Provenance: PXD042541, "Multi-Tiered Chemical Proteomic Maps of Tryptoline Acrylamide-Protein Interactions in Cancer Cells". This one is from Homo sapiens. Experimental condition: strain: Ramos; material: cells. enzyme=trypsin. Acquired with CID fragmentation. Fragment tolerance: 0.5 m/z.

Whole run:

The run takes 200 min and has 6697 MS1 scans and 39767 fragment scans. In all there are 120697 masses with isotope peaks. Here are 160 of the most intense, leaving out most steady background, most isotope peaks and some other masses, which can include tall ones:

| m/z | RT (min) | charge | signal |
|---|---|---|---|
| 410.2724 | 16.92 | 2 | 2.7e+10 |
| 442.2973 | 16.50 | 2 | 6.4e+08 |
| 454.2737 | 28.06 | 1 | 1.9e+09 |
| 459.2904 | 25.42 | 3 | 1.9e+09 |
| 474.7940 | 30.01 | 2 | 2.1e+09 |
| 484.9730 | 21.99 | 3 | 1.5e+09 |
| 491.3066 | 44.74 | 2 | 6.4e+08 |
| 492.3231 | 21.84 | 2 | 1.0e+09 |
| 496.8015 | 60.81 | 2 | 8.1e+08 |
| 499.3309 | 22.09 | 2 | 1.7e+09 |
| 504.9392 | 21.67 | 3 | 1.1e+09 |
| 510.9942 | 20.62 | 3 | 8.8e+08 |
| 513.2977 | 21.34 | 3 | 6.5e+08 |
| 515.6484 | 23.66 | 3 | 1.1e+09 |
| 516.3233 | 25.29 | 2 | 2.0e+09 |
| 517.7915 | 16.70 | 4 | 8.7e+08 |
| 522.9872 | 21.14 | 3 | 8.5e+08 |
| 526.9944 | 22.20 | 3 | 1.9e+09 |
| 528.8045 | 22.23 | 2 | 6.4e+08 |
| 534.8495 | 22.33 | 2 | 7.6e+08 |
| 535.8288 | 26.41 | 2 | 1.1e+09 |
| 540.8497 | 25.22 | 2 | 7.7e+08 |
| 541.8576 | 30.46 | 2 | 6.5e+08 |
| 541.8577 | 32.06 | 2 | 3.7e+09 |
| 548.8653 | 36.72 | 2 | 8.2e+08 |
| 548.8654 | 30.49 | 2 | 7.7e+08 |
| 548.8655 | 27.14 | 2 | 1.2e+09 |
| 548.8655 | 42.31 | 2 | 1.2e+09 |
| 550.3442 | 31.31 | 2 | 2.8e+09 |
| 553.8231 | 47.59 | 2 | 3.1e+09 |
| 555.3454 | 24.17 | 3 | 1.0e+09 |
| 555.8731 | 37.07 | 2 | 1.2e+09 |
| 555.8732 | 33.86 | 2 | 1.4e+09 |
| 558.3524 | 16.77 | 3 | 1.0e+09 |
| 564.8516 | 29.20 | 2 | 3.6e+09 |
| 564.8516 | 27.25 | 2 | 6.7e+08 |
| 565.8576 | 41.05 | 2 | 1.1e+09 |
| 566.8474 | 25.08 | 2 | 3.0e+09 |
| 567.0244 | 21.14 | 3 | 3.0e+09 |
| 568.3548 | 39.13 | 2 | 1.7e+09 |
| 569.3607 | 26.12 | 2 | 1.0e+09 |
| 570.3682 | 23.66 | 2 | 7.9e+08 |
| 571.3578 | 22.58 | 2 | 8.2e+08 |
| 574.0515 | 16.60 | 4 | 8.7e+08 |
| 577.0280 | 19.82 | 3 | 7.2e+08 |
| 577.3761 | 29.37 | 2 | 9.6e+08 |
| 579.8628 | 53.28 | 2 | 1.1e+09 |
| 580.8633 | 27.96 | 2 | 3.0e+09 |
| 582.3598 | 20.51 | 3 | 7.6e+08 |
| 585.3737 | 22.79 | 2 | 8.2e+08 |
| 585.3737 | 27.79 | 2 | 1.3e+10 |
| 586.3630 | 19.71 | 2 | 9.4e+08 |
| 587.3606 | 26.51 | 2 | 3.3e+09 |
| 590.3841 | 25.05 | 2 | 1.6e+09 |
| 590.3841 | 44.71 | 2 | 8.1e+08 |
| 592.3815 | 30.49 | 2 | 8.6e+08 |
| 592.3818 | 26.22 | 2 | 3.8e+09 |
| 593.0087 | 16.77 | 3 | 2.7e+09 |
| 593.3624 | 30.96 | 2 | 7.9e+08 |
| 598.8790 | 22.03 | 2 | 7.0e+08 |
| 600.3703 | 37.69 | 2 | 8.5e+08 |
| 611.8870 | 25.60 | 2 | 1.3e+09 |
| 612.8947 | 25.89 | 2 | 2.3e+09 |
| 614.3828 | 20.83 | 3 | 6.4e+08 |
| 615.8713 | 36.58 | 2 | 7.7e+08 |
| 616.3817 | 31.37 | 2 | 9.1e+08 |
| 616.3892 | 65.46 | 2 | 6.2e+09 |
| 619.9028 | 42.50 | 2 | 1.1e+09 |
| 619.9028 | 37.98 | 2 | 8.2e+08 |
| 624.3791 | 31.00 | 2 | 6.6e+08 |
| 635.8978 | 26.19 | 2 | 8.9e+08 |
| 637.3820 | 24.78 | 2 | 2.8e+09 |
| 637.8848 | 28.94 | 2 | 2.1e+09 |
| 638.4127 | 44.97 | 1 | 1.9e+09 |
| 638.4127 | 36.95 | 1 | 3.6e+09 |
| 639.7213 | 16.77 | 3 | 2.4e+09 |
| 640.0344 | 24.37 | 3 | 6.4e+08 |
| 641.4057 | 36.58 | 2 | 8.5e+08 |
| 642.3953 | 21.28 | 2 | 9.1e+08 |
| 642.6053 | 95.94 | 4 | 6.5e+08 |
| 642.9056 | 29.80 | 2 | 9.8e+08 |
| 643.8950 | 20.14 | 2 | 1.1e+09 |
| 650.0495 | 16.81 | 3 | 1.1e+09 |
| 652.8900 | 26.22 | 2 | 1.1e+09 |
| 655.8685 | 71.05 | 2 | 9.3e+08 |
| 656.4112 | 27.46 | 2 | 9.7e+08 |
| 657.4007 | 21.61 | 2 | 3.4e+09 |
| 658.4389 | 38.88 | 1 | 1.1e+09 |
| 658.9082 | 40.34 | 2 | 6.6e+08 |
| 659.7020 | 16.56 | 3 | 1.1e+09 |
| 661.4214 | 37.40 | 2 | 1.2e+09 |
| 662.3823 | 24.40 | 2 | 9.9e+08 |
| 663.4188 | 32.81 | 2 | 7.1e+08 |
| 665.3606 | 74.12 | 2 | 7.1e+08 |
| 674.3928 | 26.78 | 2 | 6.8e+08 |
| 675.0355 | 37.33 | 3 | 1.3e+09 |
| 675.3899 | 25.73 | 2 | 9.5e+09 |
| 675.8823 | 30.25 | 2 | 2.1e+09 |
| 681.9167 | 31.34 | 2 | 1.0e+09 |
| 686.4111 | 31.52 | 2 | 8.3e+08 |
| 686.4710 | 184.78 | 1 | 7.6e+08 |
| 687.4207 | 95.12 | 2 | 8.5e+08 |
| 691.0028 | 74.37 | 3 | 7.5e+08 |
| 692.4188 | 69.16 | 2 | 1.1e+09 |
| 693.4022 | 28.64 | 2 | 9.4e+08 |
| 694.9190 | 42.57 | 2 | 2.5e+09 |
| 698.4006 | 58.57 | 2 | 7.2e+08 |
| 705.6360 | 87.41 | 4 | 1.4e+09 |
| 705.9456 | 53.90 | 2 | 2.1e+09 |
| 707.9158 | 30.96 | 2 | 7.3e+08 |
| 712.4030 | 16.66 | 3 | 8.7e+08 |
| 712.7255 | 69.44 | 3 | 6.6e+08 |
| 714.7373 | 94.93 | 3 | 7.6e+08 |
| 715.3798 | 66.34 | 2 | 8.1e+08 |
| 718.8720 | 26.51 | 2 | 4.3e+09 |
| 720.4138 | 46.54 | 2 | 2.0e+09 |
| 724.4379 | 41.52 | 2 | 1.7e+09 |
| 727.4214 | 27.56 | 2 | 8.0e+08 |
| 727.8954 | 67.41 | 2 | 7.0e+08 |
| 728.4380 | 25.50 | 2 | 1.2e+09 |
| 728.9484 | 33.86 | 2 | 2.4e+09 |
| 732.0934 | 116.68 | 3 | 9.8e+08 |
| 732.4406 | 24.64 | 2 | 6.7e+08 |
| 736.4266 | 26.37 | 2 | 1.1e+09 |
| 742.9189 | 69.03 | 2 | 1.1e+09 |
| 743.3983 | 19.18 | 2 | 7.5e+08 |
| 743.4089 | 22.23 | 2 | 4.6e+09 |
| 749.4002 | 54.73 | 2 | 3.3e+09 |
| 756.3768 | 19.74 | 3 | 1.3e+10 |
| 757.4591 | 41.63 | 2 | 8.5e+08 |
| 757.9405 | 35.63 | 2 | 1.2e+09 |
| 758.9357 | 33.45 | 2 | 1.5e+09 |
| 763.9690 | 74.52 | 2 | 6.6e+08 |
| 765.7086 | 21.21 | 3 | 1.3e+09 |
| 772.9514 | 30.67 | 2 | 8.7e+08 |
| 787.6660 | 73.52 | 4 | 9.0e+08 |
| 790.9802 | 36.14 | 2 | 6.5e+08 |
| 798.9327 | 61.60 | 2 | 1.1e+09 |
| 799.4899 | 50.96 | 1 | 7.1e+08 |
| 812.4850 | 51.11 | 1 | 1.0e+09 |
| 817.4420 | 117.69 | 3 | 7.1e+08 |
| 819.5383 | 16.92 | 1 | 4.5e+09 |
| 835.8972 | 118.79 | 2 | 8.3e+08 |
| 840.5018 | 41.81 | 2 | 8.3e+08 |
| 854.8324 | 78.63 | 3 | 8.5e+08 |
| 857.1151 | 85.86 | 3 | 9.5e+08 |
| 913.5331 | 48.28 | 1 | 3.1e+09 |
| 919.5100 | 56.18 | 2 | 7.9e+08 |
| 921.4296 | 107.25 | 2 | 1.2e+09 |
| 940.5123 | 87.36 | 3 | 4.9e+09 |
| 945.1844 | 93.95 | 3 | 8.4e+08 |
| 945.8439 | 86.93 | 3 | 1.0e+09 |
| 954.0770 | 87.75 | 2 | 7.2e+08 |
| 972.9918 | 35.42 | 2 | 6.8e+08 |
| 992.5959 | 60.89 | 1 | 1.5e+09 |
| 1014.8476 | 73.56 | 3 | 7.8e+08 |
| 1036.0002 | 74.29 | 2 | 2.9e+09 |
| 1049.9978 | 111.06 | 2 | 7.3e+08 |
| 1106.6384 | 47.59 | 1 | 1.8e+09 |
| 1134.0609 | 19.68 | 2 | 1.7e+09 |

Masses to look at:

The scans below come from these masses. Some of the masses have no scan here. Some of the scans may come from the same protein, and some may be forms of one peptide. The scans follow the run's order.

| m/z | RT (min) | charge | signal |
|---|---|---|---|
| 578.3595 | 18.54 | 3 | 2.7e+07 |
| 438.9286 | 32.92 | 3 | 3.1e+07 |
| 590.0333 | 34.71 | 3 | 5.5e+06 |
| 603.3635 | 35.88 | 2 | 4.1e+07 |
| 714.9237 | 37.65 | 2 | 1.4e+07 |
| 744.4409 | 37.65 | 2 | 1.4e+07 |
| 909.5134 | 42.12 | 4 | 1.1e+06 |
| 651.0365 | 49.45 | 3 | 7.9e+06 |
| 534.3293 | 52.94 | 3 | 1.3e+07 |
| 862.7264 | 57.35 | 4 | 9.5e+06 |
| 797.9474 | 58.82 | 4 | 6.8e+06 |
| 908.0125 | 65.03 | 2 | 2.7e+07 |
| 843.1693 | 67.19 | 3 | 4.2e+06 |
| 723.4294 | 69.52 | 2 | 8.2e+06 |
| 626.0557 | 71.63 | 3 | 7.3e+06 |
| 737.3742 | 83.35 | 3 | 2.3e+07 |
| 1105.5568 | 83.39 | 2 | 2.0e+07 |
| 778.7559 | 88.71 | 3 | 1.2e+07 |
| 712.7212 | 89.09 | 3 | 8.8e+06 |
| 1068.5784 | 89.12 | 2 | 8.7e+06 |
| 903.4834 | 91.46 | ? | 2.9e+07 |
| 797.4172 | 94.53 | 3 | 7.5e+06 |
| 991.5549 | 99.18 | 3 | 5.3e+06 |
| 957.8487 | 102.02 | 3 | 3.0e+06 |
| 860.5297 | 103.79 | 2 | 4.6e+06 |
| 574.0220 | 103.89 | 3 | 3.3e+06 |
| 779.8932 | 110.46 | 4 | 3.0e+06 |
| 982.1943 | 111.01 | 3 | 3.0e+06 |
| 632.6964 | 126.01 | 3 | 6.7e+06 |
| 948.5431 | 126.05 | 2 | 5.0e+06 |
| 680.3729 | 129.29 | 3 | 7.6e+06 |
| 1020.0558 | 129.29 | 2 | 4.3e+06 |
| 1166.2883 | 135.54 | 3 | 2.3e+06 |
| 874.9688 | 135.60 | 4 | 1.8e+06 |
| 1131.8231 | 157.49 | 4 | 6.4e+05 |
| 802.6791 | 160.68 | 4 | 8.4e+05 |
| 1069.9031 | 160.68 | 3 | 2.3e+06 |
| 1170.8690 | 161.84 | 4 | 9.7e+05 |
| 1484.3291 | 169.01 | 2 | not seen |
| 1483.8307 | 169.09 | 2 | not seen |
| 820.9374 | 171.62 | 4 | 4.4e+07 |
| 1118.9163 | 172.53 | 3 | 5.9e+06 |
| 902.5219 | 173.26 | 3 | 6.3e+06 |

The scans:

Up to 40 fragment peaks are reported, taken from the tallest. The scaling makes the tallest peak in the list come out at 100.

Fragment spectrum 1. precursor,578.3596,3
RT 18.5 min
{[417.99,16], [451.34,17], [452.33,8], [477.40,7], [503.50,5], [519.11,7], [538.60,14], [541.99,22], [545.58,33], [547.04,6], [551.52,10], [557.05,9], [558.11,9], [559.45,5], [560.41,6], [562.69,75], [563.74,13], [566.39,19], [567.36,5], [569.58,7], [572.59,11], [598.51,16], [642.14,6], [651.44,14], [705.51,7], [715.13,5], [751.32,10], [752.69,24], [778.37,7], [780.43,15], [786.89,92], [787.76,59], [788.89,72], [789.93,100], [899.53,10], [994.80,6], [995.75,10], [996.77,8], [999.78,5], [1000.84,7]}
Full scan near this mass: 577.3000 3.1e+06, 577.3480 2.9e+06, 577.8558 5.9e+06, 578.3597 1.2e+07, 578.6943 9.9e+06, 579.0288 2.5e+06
Proposed peptide: (tmtpro)-K(tmtpro)SEELSK(tmtpro)
Match confidence: very likely
Peaks accounted for: y1+ (451.34); b3++ (477.40); y2+ (538.60); b4++ (541.99); parent-H2O+++ (572.59); b5++ (598.51); b6++ (642.14); y3+ (651.44); y4+ (780.43)

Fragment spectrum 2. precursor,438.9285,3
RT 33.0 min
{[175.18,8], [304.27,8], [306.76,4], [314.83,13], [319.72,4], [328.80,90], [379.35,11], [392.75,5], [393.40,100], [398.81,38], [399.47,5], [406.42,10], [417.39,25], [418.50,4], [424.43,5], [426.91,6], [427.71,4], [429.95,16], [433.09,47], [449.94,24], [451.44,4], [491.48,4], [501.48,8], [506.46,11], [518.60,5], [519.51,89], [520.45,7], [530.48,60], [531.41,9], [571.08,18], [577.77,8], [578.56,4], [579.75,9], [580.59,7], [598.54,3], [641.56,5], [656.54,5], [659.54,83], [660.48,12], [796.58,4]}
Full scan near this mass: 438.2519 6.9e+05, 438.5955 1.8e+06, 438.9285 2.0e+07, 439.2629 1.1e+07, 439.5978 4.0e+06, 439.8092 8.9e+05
Proposed peptide: (tmtpro)-TLHELLER
Match confidence: near certain
Peaks accounted for: y1+ (175.18); y2+ (304.27); b3++ (328.80); b4++ (393.40); y6++ (398.81); b1+ (406.42); y3+ (417.39); y3+ isotope (418.50); parent-H2O+++ (433.09); b5++ (449.94); a2+ (491.48); b2-H2O+ (501.48); b6++ (506.46); b2+ (519.51); b2+ isotope (520.45); y4+ (530.48); y4+ isotope (531.41); b7++ (571.08); b3+ (656.54); y5+ (659.54); y5+ isotope (660.48); y6+ (796.58)

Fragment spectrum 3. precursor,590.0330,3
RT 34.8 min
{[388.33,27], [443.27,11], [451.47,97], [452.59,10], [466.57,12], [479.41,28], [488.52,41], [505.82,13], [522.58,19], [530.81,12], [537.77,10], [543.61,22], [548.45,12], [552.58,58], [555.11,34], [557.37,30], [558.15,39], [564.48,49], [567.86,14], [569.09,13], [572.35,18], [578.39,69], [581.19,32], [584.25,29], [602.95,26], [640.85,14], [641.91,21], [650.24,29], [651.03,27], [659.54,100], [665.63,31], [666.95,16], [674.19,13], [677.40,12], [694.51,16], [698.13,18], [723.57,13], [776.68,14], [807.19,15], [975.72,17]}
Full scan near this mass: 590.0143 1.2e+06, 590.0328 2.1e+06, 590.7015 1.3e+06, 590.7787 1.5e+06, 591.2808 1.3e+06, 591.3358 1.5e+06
Proposed peptide: NK(tmtpro)LDTVQTLK(tmtpro)
Match confidence: very likely
Peaks accounted for: y1+ (451.47); y1+ isotope (452.59); b6-H2O++ (479.41); b6++ (488.52); b7-H2O++ (543.61); b7++ (552.58); y7++ (555.11); y2+ (564.48); parent-H2O+++ (584.25); b9++ (659.54); y3+ (665.63); y4-NH3+ (776.68); b6+ (975.72)

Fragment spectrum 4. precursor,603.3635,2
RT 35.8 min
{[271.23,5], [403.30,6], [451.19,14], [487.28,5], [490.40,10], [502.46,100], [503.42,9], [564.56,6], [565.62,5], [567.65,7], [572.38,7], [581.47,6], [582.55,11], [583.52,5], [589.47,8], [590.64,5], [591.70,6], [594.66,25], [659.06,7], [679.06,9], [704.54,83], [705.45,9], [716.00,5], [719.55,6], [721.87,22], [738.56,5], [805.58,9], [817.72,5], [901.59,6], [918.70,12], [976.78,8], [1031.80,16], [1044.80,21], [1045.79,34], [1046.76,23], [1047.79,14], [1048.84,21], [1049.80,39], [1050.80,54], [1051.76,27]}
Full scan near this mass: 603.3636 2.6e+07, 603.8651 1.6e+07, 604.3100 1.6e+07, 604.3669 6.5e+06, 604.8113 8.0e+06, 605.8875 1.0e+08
Proposed peptide: (tmtpro)-GQVDTLLR
Match confidence: near certain
Peaks accounted for: y2-NH3+ (271.23); b2+ (490.40); y4+ (502.46); y4+ isotope (503.42); b3-NH3+ (572.38); b3+ (589.47); parent-H2O++ (594.66); b4+ (704.54); b4+ isotope (705.45); b5+ (805.58); b6-NH3+ (901.59); b6+ (918.70); b7+ (1031.80)

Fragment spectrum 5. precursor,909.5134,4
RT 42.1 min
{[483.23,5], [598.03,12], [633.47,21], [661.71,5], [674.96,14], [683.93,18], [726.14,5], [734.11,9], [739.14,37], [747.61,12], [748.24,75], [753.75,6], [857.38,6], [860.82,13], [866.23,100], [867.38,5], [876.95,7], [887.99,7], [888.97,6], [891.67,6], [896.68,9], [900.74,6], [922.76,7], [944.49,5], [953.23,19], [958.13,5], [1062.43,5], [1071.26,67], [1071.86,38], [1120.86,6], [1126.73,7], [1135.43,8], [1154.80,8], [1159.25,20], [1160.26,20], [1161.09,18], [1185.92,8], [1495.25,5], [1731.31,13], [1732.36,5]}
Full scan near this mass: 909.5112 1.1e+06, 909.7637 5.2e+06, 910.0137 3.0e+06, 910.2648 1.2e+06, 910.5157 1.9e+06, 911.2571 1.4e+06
Proposed peptide: (tmtpro)-K(tmtpro)EVTQATQPEAIPQGTNITEEK(tmtpro)PGR
Match confidence: near certain
Peaks accounted for: b3++ (483.23); b5++ (598.03); b6++ (633.47); b7++ (683.93); b8-H2O++ (739.14); b8++ (748.24); y11++ (753.75); b10++ (860.82); y13++ (866.23); b11++ (896.68); y14++ (922.76); b12++ (953.23); y15++ (958.13); y17++ (1071.26); y7+ (1120.86); y19++ (1185.92); b24++ (1731.31)

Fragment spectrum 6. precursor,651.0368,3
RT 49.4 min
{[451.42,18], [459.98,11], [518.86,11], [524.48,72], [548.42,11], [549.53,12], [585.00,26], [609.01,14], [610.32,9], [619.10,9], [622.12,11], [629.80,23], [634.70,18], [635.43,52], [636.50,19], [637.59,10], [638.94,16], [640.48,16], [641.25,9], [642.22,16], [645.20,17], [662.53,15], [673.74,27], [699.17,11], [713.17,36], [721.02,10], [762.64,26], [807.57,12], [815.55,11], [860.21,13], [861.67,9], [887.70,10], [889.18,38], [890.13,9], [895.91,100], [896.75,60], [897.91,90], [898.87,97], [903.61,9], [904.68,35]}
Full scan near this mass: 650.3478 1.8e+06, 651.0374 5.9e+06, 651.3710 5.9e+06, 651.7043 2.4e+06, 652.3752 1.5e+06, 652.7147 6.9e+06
Proposed peptide: (tmtpro)-SGGGVLEERPLTLYR
Match confidence: near certain
Peaks accounted for: y3+ (451.42); y7++ (459.98); y8++ (524.48); b5+ (662.53); y6+ (762.64); b13++ (807.57); b14++ (889.18); b7+ (904.68)

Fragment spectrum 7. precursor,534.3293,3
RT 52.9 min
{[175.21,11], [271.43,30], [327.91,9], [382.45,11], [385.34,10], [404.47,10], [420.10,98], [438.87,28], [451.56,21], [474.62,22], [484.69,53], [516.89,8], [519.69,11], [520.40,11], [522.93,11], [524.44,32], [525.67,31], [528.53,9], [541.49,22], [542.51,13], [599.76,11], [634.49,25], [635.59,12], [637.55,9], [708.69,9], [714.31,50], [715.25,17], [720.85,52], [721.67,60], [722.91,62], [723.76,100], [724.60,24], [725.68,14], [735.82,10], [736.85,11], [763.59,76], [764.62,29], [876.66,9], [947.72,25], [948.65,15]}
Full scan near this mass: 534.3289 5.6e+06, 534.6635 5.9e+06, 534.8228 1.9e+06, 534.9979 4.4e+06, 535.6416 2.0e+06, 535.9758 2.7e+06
Proposed peptide: (tmtpro)-VTEEIAIPLRR
Match confidence: near certain
Peaks accounted for: y1+ (175.21); y4++ (271.43); y5++ (327.91); b4++ (382.45); b1+ (404.47); y7++ (420.10); b5++ (438.87); b6++ (474.62); y8++ (484.69); y4-NH3+ (524.44); parent-H2O+++ (528.53); y4+ (541.49); y10++ (599.76); b3+ (634.49); b3+ isotope (635.59); y5-NH3+ (637.55); b10++ (714.31); b4+ (763.59); b4+ isotope (764.62); b5+ (876.66); b6+ (947.72); b6+ isotope (948.65)

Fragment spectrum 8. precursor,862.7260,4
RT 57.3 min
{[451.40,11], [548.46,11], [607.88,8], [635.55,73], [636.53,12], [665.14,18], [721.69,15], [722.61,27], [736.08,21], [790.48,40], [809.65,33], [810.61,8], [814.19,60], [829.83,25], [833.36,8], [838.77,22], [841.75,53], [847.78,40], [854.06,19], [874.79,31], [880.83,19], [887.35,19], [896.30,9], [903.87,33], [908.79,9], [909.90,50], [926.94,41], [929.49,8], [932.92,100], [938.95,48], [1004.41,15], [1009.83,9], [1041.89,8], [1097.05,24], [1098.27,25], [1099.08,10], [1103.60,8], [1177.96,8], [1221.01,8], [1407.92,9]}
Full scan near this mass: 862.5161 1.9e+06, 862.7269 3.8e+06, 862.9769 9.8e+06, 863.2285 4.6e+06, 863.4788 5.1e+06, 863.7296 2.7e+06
Proposed peptide: (tmtpro)-RPEPSTLENITDDK(tmtpro)YATVSSPSK(tmtpro)
Match confidence: near certain
Peaks accounted for: y1+ (451.40); b8++ (607.88); y3+ (635.55); y3+ isotope (636.53); b9++ (665.14); b10++ (721.69); y4+ (722.61); b14+++ (736.08); b15+++ (790.48); y5+ (809.65); y5+ isotope (810.61); b16+++ (814.19); b12++ (829.83); y10++ (838.77); b17+++ (847.78); b18+++ (880.83); b13++ or y11-H2O++ (887.35); y11++ (896.30); y6+ (908.79); b19+++ (909.90); b20+++ (938.95); y13++ (1004.41); y7+ (1009.83); b14++ (1103.60)

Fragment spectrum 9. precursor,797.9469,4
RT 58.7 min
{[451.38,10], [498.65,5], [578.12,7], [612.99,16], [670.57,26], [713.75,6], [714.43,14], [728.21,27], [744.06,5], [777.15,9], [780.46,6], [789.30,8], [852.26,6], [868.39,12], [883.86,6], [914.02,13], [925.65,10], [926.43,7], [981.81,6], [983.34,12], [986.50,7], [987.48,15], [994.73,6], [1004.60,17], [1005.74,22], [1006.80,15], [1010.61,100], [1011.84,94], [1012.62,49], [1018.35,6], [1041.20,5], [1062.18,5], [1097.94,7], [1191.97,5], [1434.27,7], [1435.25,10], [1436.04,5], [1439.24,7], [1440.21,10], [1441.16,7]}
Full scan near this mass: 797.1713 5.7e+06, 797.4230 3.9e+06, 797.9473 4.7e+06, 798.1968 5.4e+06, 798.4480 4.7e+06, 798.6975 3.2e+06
Proposed peptide: (tmtpro)-K(tmtpro)EENDDDFTFGQSALK(tmtpro)K(tmtpro)
Match confidence: near certain
Peaks accounted for: y1+ (451.38); y5++ (578.12); b5++ (612.99); b6++ or y7++ (670.57); b7++ (728.21); y8++ (744.06); b9++ (852.26); y10++ (868.39); y2+ (883.86); b10++ or y11++ (925.65); y12++ (983.34); b12++ (1018.35); y14++ (1097.94)

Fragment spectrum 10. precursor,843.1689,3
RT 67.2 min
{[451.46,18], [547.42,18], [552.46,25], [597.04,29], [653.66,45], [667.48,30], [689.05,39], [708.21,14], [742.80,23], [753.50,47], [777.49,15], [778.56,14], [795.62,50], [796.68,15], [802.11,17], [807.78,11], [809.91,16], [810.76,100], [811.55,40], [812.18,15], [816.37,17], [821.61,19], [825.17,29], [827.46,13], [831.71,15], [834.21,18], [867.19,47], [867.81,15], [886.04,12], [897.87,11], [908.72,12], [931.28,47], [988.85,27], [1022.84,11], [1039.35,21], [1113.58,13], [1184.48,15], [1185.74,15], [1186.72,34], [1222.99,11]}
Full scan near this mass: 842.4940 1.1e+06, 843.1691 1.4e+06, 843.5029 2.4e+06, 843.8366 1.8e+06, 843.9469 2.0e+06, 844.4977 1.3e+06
Proposed peptide: (tmtpro)-K(tmtpro)QVEVLAENIQDTK(tmtpro)
Match confidence: near certain
Peaks accounted for: y1+ (451.46); b4++ (547.42); y2+ (552.46); b5++ (597.04); b6++ (653.66); y3+ (667.48); b7++ (689.05); b8++ (753.50); y4-H2O+ (777.49); y4+ (795.62); y4+ isotope (796.68); b9++ (810.76); b10++ (867.19); y5+ (908.72); b11++ (931.28); b12++ (988.85); y6+ (1022.84); b13++ (1039.35)

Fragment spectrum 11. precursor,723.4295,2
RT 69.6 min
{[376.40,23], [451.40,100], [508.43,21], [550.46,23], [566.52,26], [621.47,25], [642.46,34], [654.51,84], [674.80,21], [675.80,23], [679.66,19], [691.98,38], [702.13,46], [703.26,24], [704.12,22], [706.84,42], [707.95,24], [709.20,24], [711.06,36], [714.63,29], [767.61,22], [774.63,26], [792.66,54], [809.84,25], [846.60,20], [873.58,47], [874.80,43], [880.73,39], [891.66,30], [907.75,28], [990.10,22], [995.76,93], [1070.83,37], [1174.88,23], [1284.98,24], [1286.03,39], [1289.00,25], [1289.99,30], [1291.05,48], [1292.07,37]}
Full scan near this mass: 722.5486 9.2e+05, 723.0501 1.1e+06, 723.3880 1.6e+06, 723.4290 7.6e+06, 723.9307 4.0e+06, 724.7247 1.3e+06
Proposed peptide: (tmtpro)-AYDLLDK(tmtpro)
Match confidence: near certain
Peaks accounted for: b1+ (376.40); y1+ (451.40); y2+ (566.52); b3+ (654.51); y3+ (679.66); parent-H2O++ (714.63); b4+ (767.61); y4-H2O+ (774.63); y4+ (792.66); b5+ (880.73); y5+ (907.75); b6+ (995.76); y6+ (1070.83)

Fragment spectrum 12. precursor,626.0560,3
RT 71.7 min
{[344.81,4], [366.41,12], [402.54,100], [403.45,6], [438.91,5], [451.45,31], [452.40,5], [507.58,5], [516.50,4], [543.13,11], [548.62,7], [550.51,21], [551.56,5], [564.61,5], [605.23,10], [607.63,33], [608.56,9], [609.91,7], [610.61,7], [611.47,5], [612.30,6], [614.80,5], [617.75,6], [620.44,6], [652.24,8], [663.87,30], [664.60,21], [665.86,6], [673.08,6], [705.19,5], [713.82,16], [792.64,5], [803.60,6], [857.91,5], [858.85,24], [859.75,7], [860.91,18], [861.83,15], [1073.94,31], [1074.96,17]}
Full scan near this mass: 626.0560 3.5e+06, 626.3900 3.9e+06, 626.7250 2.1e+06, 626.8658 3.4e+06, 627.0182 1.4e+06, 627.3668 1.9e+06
Proposed peptide: (tmtpro)-RVQDPLAELVK(tmtpro)
Match confidence: near certain
Peaks accounted for: b3++ (344.81); b4++ (402.54); y1+ (451.45); y1+ isotope (452.40); b6++ (507.58); b7++ (543.13); y2+ (550.51); y2+ isotope (551.56); b8++ (607.63); b9++ (663.87); b10++ (713.82); y4+ (792.64); b4+ (803.60); y7+ (1073.94); y7+ isotope (1074.96)

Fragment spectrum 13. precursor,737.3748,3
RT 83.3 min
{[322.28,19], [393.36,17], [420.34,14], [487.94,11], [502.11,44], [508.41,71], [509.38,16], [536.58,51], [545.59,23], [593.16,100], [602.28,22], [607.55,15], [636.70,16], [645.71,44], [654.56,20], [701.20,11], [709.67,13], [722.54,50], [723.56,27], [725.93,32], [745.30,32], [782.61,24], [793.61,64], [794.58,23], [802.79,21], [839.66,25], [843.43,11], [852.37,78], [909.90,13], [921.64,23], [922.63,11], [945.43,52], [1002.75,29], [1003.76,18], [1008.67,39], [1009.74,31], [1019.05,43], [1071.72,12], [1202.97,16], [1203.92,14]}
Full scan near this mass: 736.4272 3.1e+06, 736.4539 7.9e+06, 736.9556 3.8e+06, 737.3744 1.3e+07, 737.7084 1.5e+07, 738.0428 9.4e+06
Proposed peptide: (tmtpro)-SYVQGYSLSQADVDAFR
Match confidence: near certain
Peaks accounted for: y2+ (322.28); y3+ (393.36); b6++ (502.11); y4+ (508.41); y4+ isotope (509.38); b7++ (545.59); b8-H2O++ (593.16); b8++ (602.28); y5+ (607.55); b9-H2O++ (636.70); b9++ (645.71); b3+ (654.56); b10++ (709.67); y6+ (722.54); y6+ isotope (723.56); b11++ (745.30); b4+ (782.61); y7+ (793.61); y7+ isotope (794.58); b12++ (802.79); b5+ (839.66); b13++ (852.37); b14++ or y16++ (909.90); y8+ (921.64); y8+ isotope (922.63); b15++ (945.43); b6+ (1002.75); b6+ isotope (1003.76); y9+ (1008.67); y9+ isotope (1009.74); b7-H2O+ (1071.72)

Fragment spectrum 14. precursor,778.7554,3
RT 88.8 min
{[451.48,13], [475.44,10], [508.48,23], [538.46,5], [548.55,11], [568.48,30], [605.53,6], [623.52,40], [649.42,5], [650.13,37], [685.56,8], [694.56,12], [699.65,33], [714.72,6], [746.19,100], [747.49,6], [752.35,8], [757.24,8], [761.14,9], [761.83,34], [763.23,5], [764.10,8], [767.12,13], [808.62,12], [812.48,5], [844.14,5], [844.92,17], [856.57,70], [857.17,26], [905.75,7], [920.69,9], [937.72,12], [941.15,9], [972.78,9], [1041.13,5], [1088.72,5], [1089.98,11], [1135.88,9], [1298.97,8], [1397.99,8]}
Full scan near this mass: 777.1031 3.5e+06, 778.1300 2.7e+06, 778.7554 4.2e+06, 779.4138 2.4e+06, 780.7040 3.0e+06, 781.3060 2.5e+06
Proposed peptide: (tmtpro)-GLPLTGEYYVENADGK(tmtpro)
Match confidence: near certain
Peaks accounted for: y1+ (451.48); b2+ (475.44); y2+ (508.48); b8++ (568.48); y3-H2O+ (605.53); y3+ (623.52); b9++ (650.13); b4+ (685.56); y4+ (694.56); b10++ (699.65); y10++ (746.19); b11++ (764.10); y5+ (808.62); b13++ (856.57); y6-NH3+ (920.69); y6+ (937.72); b7+ (972.78); b8+ (1135.88); b9+ (1298.97); b10+ (1397.99)

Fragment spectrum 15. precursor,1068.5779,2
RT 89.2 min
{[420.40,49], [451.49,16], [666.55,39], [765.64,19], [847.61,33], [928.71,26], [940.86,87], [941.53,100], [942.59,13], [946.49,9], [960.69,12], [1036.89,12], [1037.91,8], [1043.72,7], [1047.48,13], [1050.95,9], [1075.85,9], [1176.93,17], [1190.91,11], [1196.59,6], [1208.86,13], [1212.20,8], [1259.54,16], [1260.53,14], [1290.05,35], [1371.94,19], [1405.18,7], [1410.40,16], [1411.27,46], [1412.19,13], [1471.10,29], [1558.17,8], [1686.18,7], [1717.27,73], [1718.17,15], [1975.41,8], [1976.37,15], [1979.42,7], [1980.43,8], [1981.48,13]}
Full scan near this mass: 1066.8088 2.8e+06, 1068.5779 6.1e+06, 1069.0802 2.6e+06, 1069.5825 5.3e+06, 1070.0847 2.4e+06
Proposed peptide: (tmtpro)-DPTNDLTFYVSQK(tmtpro)
Match confidence: near certain
Peaks accounted for: b1+ (420.40); y1+ (451.49); y3+ (666.55); y4+ (765.64); b5+ (847.61); y5+ (928.71); b6+ (960.69); b7-H2O+ (1043.72); y6+ (1075.85); y7+ (1176.93); b8-H2O+ (1190.91); b8+ (1208.86); y8+ (1290.05); b9+ (1371.94); y9+ (1405.18); b10+ (1471.10); b12+ (1686.18); y12+ (1717.27); y12+ isotope (1718.17)

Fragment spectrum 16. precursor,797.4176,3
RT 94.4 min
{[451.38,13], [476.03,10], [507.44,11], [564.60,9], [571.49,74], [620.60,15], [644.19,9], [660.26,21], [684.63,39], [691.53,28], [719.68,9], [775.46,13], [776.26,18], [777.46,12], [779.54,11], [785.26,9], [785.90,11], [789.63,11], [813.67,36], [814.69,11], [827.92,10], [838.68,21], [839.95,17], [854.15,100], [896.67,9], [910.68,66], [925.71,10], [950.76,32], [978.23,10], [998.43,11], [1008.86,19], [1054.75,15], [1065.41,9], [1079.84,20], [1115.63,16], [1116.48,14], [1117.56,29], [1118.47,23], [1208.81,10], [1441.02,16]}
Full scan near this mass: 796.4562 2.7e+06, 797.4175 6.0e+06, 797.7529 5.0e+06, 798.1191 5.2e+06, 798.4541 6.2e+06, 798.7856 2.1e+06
Proposed peptide: (tmtpro)-MALAFSEQEEHELPVLSR
Match confidence: near certain
Peaks accounted for: y8++ (476.03); b2+ (507.44); y5+ (571.49); b3+ (620.60); y11-H2O++ (660.26); y6+ (684.63); b4+ (691.53); b11++ (789.63); y7+ (813.67); y7+ isotope (814.69); b5+ (838.68); b12++ (854.15); b13++ (910.68); b6+ (925.71); y8+ (950.76); y17++ (978.23); b15++ (1008.86); b7+ (1054.75); b16++ (1065.41); y9+ (1079.84); y10+ (1208.81); b10+ (1441.02)

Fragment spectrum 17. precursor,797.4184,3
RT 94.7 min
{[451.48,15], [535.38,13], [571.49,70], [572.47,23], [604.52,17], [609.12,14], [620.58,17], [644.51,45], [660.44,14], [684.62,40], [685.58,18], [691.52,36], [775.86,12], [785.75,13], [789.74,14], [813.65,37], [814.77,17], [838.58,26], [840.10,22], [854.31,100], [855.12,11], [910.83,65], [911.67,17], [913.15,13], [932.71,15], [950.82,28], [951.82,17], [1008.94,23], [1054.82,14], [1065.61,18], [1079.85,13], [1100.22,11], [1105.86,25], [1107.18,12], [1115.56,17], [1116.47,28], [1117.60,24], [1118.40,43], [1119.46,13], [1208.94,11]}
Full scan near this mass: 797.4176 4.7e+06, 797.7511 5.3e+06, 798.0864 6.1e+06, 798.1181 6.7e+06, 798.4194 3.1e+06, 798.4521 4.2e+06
Same precursor as scan 16 and at about the same time. Shared peaks include that scan's b11++, b12++, b13++, b15++, y5+, y6+, y7+ and y9+.
Proposed peptide: (tmtpro)-MALAFSEQEEHELPVLSR
Match confidence: near certain
Peaks accounted for: y5+ (571.49); y5+ isotope (572.47); b3+ (620.58); y6+ (684.62); y6+ isotope (685.58); b4+ (691.52); b11++ (789.74); y7+ (813.65); y7+ isotope (814.77); b5+ (838.58); b12++ (854.31); b13++ (910.83); y8-H2O+ (932.71); y8+ or b14-NH3++ (950.82); b15++ (1008.94); b7+ (1054.82); y9+ (1079.85)

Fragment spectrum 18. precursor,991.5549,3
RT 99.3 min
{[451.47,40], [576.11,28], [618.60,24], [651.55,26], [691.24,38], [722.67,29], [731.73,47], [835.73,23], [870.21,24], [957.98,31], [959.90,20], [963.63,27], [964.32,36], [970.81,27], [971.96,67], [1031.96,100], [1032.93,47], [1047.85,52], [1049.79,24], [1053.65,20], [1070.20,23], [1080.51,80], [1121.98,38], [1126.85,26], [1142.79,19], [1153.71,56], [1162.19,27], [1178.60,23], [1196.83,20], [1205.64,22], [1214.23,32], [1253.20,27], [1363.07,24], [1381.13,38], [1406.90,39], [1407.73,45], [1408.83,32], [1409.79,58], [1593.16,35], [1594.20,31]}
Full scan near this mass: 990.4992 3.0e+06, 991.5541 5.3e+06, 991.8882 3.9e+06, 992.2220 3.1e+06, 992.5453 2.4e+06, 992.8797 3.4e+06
Proposed peptide: (tmtpro)-SILLGSGDSEVTEPDHPVLASIK(tmtpro)
Match confidence: near certain
Peaks accounted for: y1+ (451.47); b3+ (618.60); y3+ (651.55); y10++ (691.24); y4+ (722.67); b4+ (731.73); y5+ (835.73); y15++ (963.63); b16++ (971.96); y7+ (1031.96); y7+ isotope (1032.93); b8+ (1047.85); y17++ (1049.79); y19++ (1121.98); y20++ (1178.60); b11+ or y10-H2O+ (1363.07); y10+ (1381.13); b13+ (1593.16); b13+ isotope (1594.20)

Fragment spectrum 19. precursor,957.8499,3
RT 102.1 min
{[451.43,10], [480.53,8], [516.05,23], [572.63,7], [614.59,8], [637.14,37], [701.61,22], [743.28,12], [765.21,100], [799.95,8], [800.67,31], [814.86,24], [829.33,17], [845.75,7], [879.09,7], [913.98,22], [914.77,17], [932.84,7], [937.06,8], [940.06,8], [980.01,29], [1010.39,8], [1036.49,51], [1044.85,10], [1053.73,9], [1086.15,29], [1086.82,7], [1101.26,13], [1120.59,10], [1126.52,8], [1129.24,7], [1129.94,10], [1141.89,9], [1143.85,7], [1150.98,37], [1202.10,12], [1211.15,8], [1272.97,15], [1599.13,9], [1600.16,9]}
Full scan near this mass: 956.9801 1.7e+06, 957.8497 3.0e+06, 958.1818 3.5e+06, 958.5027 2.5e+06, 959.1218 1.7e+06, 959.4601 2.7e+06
Proposed peptide: (tmtpro)-SVPHYAAIEPDGN(deam)GLMIVSYK(tmtpro) at M+1
Match confidence: very likely
Peaks accounted for: y1+ (451.43); b6++ (480.53); b7++ (516.05); b8++ (572.63); y2+ (614.59); b9++ (637.14); y3+ (701.61); b11++ (743.28); y12++ (799.95); y4+ (800.67); b13++ (829.33); y5+ or b15++ (913.98); b17++ (1036.49); y6+ (1044.85); b19++ (1129.24); b8+ (1143.85); b20-H2O++ (1202.10); b9+ (1272.97); y12+ (1599.13); y12+ isotope (1600.16)

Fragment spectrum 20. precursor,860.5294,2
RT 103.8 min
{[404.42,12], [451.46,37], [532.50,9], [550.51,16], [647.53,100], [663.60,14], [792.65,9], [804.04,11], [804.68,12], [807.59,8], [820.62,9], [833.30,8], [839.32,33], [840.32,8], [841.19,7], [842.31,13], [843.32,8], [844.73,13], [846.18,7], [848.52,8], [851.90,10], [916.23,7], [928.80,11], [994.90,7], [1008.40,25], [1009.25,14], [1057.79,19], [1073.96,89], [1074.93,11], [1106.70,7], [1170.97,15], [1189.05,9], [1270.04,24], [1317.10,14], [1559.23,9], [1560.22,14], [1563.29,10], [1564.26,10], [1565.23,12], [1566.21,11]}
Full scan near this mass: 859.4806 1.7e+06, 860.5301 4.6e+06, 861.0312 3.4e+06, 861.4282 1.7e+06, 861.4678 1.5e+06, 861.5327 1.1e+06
Compared with scan 12, this peptide measures about 156.10 Da lighter. Shared peaks include scan 12's y1+, y2+, y4+ and y7+. Moved by the same mass: scan 12's b4+ to 647.53 (b3+ here).
Proposed peptide: (tmtpro)-VQDPLAELVK(tmtpro)
Match confidence: near certain
Peaks accounted for: b1+ (404.42); y1+ (451.46); b2+ (532.50); y2+ (550.51); b3+ (647.53); y3+ (663.60); y4+ (792.65); parent-H2O++ (851.90); b6+ (928.80); b7+ (1057.79); y7+ (1073.96); y7+ isotope (1074.93); b8+ or y8-H2O+ (1170.97); y8+ (1189.05); b9+ (1270.04); y9+ (1317.10)

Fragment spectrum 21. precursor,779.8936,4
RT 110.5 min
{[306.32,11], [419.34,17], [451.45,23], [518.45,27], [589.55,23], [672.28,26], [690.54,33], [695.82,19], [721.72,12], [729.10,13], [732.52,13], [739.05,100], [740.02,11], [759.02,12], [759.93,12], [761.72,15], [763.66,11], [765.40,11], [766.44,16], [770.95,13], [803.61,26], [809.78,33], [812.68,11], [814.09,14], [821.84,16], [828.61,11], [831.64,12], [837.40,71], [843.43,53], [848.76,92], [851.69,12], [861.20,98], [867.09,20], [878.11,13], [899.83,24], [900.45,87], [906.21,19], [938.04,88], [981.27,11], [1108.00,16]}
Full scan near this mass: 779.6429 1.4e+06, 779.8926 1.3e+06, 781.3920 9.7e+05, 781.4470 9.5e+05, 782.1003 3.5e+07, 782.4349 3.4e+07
Proposed peptide: (tmtpro)-QHQGHFGDDDVTLGSDAEVLTAVLMR at M+1
Match confidence: near certain
Peaks accounted for: y2+ (306.32); y3+ (419.34); y4+ (518.45); y5+ (589.55); y6+ (690.54); b17+++ (695.82); b10++ (721.72); y14-H2O++ (729.10); b18+++ (739.05); b11++ (770.95); y7+ (803.61); b20+++ (809.78); b21+++ (843.43); b22+++ (867.09); b13++ (878.11); b25+++ (981.27); b18++ (1108.00)

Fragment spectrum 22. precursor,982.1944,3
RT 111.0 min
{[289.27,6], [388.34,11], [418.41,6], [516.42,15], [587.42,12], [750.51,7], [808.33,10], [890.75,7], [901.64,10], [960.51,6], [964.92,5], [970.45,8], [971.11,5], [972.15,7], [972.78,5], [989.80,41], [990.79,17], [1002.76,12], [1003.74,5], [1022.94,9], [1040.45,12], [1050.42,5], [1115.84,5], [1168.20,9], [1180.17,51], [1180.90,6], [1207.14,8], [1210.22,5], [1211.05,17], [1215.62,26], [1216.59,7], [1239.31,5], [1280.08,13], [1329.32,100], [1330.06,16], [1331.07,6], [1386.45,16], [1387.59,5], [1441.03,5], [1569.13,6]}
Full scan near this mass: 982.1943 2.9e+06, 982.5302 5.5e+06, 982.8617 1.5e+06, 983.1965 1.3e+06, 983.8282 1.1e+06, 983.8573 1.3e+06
Proposed peptide: (tmtpro)-ISQEQVPEASQLSQLTSNLAQVNR
Match confidence: near certain
Peaks accounted for: y2+ (289.27); y3+ (388.34); b1+ (418.41); y4+ (516.42); y5+ (587.42); b12++ (808.33); b5+ (890.75); y8+ (901.64); b15++ (972.15); b6+ (989.80); b6+ isotope (990.79); y9+ (1002.76); y9+ isotope (1003.74); b16++ (1022.94); y10+ (1115.84); b8+ or b20++ (1215.62)

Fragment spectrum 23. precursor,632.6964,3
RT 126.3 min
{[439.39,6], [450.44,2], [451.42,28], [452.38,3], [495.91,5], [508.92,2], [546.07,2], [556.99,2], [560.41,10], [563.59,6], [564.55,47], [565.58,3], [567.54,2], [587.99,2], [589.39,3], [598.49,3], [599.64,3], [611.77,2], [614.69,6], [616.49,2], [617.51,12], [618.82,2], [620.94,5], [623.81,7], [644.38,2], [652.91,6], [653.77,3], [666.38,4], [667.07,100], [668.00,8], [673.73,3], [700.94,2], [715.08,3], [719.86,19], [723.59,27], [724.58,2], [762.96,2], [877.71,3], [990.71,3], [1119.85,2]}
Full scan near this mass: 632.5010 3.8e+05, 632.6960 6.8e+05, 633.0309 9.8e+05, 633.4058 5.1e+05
Proposed peptide: (tmtpro)-GWEEALENVIK(tmtpro)
Match confidence: near certain
Peaks accounted for: b5++ (439.39); y1+ (451.42); y1+ isotope (452.38); b6++ (495.91); b7++ (560.41); y2+ (564.55); y2+ isotope (565.58); b8++ (617.51); b9++ (667.07); b10++ (723.59); b5+ (877.71); b6+ (990.71); b7+ (1119.85)

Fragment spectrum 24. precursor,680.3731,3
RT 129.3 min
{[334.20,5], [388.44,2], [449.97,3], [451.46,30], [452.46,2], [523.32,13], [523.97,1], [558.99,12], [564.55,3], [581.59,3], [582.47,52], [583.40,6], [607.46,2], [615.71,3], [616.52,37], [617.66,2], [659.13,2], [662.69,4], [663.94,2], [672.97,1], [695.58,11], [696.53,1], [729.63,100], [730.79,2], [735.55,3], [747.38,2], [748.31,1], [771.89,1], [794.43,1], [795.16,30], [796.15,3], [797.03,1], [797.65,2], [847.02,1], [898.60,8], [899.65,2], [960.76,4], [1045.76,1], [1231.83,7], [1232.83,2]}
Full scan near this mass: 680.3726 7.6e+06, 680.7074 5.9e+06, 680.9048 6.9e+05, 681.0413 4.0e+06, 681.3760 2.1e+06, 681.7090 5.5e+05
Proposed peptide: (tmtpro)-ETEAYFADLIMK(tmtpro)
Match confidence: near certain
Peaks accounted for: b5++ (449.97); y1+ (451.46); y1+ isotope (452.46); b6++ (523.32); b7++ (558.99); y2-H2O+ (564.55); y2+ (582.47); y2+ isotope (583.40); b8++ (616.52); y3+ (695.58); y3+ isotope (696.53); b10++ (729.63); b4+ (735.55); b11++ (795.16); b5+ (898.60); b5+ isotope (899.65); b8+ (1231.83); b8+ isotope (1232.83)

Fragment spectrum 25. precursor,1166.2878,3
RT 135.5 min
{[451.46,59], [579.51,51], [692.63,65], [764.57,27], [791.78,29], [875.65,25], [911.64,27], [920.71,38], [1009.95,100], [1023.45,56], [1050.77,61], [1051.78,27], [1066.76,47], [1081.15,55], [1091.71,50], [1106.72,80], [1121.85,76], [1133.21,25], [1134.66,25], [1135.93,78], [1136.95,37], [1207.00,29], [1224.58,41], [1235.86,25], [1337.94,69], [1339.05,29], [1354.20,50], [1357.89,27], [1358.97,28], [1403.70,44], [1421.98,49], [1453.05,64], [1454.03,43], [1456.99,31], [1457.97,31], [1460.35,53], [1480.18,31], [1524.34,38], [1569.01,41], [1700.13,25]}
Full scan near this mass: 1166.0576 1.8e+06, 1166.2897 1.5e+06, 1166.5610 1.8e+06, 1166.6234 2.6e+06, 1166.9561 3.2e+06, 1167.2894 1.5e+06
Proposed peptide: (tmtpro)-QSQTTSIASEDPLQNLC(cam)LASQEVLQK(tmtpro)
Match confidence: very likely
Peaks accounted for: y1+ (451.46); y2+ (579.51); y3+ (692.63); y4+ (791.78); y5+ (920.71); b16++ (1009.95); y15++ (1023.45); b7+ (1050.77); b7+ isotope (1051.78); b8+ (1121.85); y7+ (1135.93); y7+ isotope (1136.95); y8+ (1207.00); y19++ (1224.58); b10+ (1337.94); b10+ isotope (1339.05); y10+ (1480.18)

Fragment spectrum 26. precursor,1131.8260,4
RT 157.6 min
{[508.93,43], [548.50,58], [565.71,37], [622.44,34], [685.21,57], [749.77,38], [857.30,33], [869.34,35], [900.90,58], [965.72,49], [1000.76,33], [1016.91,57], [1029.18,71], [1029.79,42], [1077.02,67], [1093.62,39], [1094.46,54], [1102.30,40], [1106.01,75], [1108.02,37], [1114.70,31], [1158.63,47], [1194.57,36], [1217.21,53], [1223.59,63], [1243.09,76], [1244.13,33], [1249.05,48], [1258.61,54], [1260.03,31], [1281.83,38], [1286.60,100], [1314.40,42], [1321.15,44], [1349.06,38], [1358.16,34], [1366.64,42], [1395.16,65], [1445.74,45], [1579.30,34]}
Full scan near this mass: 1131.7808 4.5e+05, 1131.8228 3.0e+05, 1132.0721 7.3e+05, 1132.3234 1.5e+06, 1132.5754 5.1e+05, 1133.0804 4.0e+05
Proposed peptide: (tmtpro)-LLTAAELLLDYDTGSEEAEEGAESSQEPVAHTVSEPK(tmtpro)
Match confidence: very likely
Peaks accounted for: y2+ (548.50); y10++ (685.21); y11++ (749.77); y13++ (857.30); y14++ (900.90); b7+ (1016.91); y18++ (1093.62); b18++ (1106.01); b9+ (1243.09); b9+ isotope (1244.13); b10+ (1358.16); y23++ (1366.64)

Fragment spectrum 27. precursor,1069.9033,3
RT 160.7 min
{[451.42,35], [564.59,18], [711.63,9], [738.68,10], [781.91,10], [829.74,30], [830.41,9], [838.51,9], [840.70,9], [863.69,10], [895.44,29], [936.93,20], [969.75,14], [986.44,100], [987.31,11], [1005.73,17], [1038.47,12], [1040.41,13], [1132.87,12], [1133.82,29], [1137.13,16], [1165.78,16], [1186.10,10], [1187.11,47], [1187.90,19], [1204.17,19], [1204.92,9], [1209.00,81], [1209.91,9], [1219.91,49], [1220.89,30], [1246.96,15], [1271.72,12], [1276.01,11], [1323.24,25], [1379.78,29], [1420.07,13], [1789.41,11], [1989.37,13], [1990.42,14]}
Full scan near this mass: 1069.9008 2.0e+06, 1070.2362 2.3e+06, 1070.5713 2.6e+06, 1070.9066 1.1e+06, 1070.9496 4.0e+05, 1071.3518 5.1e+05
Proposed peptide: (tmtpro)-DNVTEAAQLNDSIITVSYEEFLK(tmtpro)
Match confidence: near certain
Peaks accounted for: y1+ (451.42); y2+ (564.59); y3+ (711.63); b11++ (738.68); b12++ (781.91); b13-H2O++ (829.74); b13++ (838.51); y4+ (840.70); b5+ (863.69); b14++ (895.44); b15-H2O++ (936.93); y5+ (969.75); b16-H2O++ (986.44); b7+ (1005.73); y15++ (1038.47); y6+ (1132.87); b8+ (1133.82); y7+ (1219.91); y7+ isotope (1220.89); b9+ (1246.96); y9+ (1420.07); b16+ (1989.37); b16+ isotope (1990.42)

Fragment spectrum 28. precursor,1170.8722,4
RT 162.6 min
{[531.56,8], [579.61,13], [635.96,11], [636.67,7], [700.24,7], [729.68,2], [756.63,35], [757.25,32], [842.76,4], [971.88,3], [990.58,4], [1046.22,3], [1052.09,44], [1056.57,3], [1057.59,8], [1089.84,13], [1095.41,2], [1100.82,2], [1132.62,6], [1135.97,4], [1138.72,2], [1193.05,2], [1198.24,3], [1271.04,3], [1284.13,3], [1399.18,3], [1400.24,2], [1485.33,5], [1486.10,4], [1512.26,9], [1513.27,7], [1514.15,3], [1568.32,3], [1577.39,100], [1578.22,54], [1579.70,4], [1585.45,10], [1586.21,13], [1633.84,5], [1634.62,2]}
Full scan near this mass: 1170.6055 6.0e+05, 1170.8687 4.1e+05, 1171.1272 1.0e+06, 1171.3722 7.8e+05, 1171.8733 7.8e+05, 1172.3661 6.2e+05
Proposed peptide: none found

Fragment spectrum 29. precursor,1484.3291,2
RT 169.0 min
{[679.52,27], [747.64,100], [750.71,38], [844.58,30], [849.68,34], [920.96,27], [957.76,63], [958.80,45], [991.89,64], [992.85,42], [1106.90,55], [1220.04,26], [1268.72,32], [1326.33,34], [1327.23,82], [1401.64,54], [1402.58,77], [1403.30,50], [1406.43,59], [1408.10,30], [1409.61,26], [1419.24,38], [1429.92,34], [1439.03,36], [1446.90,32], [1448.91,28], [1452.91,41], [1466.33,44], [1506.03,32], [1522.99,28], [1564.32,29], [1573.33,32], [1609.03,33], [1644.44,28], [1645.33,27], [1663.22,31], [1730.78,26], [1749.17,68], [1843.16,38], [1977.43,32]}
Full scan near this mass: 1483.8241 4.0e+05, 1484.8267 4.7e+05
Proposed peptide: (tmtpro)-LSLEPLPC(cam)YQLELDAAVAEVK(tmtpro) at M+1
Match confidence: near certain
Peaks accounted for: y3+ (679.52); b4+ (747.64); y4+ (750.71); b5+ (844.58); y5+ (849.68); y6+ (920.96); b6+ (957.76); b6+ isotope (958.80); y7+ (991.89); y7+ isotope (992.85); y8+ (1106.90); y9+ (1220.04); b10+ (1506.03); b13-H2O+ (1843.16)

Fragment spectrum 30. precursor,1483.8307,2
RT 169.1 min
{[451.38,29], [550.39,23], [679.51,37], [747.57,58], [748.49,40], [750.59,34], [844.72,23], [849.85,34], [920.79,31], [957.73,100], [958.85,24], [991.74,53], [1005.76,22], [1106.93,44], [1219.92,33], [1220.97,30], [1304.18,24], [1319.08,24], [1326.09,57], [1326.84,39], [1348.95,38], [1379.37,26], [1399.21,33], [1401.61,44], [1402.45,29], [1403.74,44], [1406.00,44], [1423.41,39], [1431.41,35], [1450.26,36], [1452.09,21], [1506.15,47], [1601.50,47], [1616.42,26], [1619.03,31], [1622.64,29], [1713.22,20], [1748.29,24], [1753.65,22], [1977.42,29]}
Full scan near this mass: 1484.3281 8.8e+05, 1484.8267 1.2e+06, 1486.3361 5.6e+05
Proposed peptide: (tmtpro)-LSLEPLPC(cam)YQLELDAAVAEVK(tmtpro)
Match confidence: near certain
Peaks accounted for: y1+ (451.38); y2+ (550.39); y3+ (679.51); b4+ (747.57); y4+ (750.59); b5+ (844.72); y5+ (849.85); y6+ (920.79); b6+ (957.73); b6+ isotope (958.85); y7+ (991.74); y15++ (1005.76); y8+ (1106.93); y9+ (1219.92); y9+ isotope (1220.97); y10+ (1348.95); b11+ (1619.03)

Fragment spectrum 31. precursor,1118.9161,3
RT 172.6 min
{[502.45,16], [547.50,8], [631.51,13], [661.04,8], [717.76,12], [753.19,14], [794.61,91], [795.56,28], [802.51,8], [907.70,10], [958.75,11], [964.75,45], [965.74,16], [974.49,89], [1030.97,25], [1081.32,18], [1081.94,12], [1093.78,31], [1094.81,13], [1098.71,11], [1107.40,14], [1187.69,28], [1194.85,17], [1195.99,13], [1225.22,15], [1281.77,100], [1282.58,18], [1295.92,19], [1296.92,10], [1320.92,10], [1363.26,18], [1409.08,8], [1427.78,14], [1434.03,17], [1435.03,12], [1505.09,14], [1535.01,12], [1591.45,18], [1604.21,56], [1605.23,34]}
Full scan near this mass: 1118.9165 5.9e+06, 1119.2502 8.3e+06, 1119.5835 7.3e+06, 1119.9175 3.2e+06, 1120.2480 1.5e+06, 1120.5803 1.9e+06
Proposed peptide: (tmtpro)-ELPEFEGDVLAVGSQALTTEGIYEDVIR
Match confidence: near certain
Peaks accounted for: y4+ (502.45); y5+ (631.51); b9++ (661.04); b10++ (717.76); b11++ (753.19); y6+ (794.61); y6+ isotope (795.56); y7+ (907.70); y8+ (964.75); y8+ isotope (965.74); b16++ (974.49); b17++ (1030.97); b18++ (1081.32); y9+ (1093.78); y9+ isotope (1094.81); y10+ (1194.85); y10+ isotope (1195.99); y11+ (1295.92); y11+ isotope (1296.92); b9+ (1320.92); y12+ (1409.08); b10+ (1434.03); b10+ isotope (1435.03); b11+ (1505.09); b12+ (1604.21); b12+ isotope (1605.23)

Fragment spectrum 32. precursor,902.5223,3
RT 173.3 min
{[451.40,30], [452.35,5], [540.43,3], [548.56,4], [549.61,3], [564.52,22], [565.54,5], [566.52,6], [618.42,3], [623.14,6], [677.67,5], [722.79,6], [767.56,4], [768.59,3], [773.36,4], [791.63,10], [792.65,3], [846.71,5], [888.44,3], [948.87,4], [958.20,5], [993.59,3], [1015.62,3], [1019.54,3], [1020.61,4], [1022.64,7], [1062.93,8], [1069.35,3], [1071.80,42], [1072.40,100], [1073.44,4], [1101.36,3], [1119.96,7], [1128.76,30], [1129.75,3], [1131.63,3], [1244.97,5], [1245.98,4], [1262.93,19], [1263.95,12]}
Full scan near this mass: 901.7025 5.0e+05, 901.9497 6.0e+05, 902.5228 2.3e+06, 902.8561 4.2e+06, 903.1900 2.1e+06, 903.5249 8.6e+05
Proposed peptide: (tmtpro)-DVVDLSESLPLAEELNLLK(tmtpro)
Match confidence: near certain
Peaks accounted for: y1+ (451.40); y1+ isotope (452.35); y2+ (564.52); y2+ isotope (565.54); b3+ (618.42); y3+ (677.67); y10++ (722.79); y4+ (791.63); y4+ isotope (792.65); b5+ (846.71); b15++ (958.20); b17++ (1071.80); b9+ (1262.93); b9+ isotope (1263.95)

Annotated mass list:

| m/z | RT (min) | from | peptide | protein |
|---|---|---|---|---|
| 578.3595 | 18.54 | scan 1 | (tmtpro)-K(tmtpro)SEELSK(tmtpro) | ATAD5 |
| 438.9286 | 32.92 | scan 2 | (tmtpro)-TLHELLER | SASH3 |
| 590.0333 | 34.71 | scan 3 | NK(tmtpro)LDTVQTLK(tmtpro) | SRBD1 |
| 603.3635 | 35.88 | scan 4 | (tmtpro)-GQVDTLLR | NIBAN3 |
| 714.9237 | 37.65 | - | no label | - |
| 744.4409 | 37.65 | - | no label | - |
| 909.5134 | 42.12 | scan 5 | (tmtpro)-K(tmtpro)EVTQATQPEAIPQGTNITEEK(tmtpro)PGR | BCOR |
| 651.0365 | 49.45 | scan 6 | (tmtpro)-SGGGVLEERPLTLYR | ATAD5 |
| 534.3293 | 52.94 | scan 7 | (tmtpro)-VTEEIAIPLRR | ATAD5 |
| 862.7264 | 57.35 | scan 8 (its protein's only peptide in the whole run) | (tmtpro)-RPEPSTLENITDDK(tmtpro)YATVSSPSK(tmtpro) | OTUD4 (rests on one peptide) |
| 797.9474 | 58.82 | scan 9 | (tmtpro)-K(tmtpro)EENDDDFTFGQSALK(tmtpro)K(tmtpro) | SRBD1 |
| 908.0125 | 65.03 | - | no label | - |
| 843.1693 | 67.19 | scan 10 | (tmtpro)-K(tmtpro)QVEVLAENIQDTK(tmtpro) | ATAD5 |
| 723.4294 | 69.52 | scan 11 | (tmtpro)-AYDLLDK(tmtpro) | HEATR1 (or a close relative) |
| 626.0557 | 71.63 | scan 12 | (tmtpro)-RVQDPLAELVK(tmtpro) | SRBD1 |
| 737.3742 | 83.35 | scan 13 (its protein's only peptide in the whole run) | (tmtpro)-SYVQGYSLSQADVDAFR | CARS1 (rests on one peptide) |
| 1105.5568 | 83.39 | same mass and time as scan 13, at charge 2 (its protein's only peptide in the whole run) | (tmtpro)-SYVQGYSLSQADVDAFR | CARS1 (rests on one peptide) |
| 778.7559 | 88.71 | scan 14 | (tmtpro)-GLPLTGEYYVENADGK(tmtpro) | BCOR |
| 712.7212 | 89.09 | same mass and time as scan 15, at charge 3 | (tmtpro)-DPTNDLTFYVSQK(tmtpro) | ATAD5 |
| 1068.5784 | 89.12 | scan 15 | (tmtpro)-DPTNDLTFYVSQK(tmtpro) | ATAD5 |
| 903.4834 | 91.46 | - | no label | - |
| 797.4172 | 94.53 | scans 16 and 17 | (tmtpro)-MALAFSEQEEHELPVLSR | SASH3 |
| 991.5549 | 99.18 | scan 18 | (tmtpro)-SILLGSGDSEVTEPDHPVLASIK(tmtpro) | ZBTB2 |
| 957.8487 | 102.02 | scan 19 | (tmtpro)-SVPHYAAIEPDGN(deam)GLMIVSYK(tmtpro) at M+1 | NUDCD1 |
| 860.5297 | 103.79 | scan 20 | (tmtpro)-VQDPLAELVK(tmtpro) | SRBD1 |
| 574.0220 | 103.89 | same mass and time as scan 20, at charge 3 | (tmtpro)-VQDPLAELVK(tmtpro) | SRBD1 |
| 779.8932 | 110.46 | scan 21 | (tmtpro)-QHQGHFGDDDVTLGSDAEVLTAVLMR at M+1 | NIBAN3 |
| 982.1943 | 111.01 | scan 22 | (tmtpro)-ISQEQVPEASQLSQLTSNLAQVNR | ZBTB2 |
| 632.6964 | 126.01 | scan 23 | (tmtpro)-GWEEALENVIK(tmtpro) | HEATR1 |
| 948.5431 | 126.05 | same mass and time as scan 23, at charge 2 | (tmtpro)-GWEEALENVIK(tmtpro) | HEATR1 |
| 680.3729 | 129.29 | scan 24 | (tmtpro)-ETEAYFADLIMK(tmtpro) | SRBD1 |
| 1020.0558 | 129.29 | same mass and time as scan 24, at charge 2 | (tmtpro)-ETEAYFADLIMK(tmtpro) | SRBD1 |
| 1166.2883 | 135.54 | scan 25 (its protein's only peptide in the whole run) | (tmtpro)-QSQTTSIASEDPLQNLC(cam)LASQEVLQK(tmtpro) | DTWD1 (rests on one peptide) |
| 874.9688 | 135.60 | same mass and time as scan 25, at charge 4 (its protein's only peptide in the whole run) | (tmtpro)-QSQTTSIASEDPLQNLC(cam)LASQEVLQK(tmtpro) | DTWD1 (rests on one peptide) |
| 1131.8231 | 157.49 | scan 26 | (tmtpro)-LLTAAELLLDYDTGSEEAEEGAESSQEPVAHTVSEPK(tmtpro) | SASH3 |
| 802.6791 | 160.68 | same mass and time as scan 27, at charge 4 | (tmtpro)-DNVTEAAQLNDSIITVSYEEFLK(tmtpro) | ATAD5 |
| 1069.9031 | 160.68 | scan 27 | (tmtpro)-DNVTEAAQLNDSIITVSYEEFLK(tmtpro) | ATAD5 |
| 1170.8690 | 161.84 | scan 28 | no label | - |
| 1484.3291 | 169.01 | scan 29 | (tmtpro)-LSLEPLPC(cam)YQLELDAAVAEVK(tmtpro) at M+1 | NUDCD1 |
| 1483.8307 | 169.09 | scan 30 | (tmtpro)-LSLEPLPC(cam)YQLELDAAVAEVK(tmtpro) | NUDCD1 |
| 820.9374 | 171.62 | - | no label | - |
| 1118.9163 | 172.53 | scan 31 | (tmtpro)-ELPEFEGDVLAVGSQALTTEGIYEDVIR | NIBAN3 |
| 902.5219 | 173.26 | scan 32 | (tmtpro)-DVVDLSESLPLAEELNLLK(tmtpro) | ATAD5 |

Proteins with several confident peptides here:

- Scans 1, 6, 7, 10, 15, 27 and 32: 7 peptides of ATPase family AAA domain-containing protein 5 (ATAD5, Q96QE3). These scans cover residues 163-176, 212-230, 250-272, 720-730, 1026-1032, 1406-1420 and 1740-1752 of its 1844 residues.
- Scans 2, 16, 17 and 26: 3 peptides of SAM and SH3 domain-containing protein 3 (SASH3, O75995). These scans cover residues 126-143, 256-263 and 306-342 of its 380 residues.
- Scans 3, 9, 12, 20 and 24: 5 peptides of S1 RNA-binding domain-containing protein 1 (SRBD1, Q8N5C6). These scans cover residues 103-112, 167-183, 603-614 and 661-671 of its 995 residues.
- Scans 4, 21 and 31: 3 peptides of Protein Niban 3 (NIBAN3, Q86XR2). These scans cover residues 50-57, 251-276 and 550-577 of its 697 residues.
- Scans 5 and 14: 2 peptides of BCL-6 corepressor (BCOR, Q6W2J9). These scans cover residues 1235-1259 and 1376-1391 of its 1755 residues.
- Scans 11 and 23: 2 peptides of HEAT repeat-containing protein 1 (HEATR1, Q9H583). These scans cover residues 639-649 and 1584-1590 of its 2144 residues. 1 of the peptides could also come from a close relative.
- Scans 18 and 22: 2 peptides of Zinc finger and BTB domain-containing protein 2 (ZBTB2, Q8N680). These scans cover residues 166-189 and 483-505 of its 514 residues.
- Scans 19, 29 and 30: 2 peptides of NudC domain-containing protein 1 (NUDCD1, Q96RS6). These scans cover residues 25-45 and 230-250 of its 583 residues.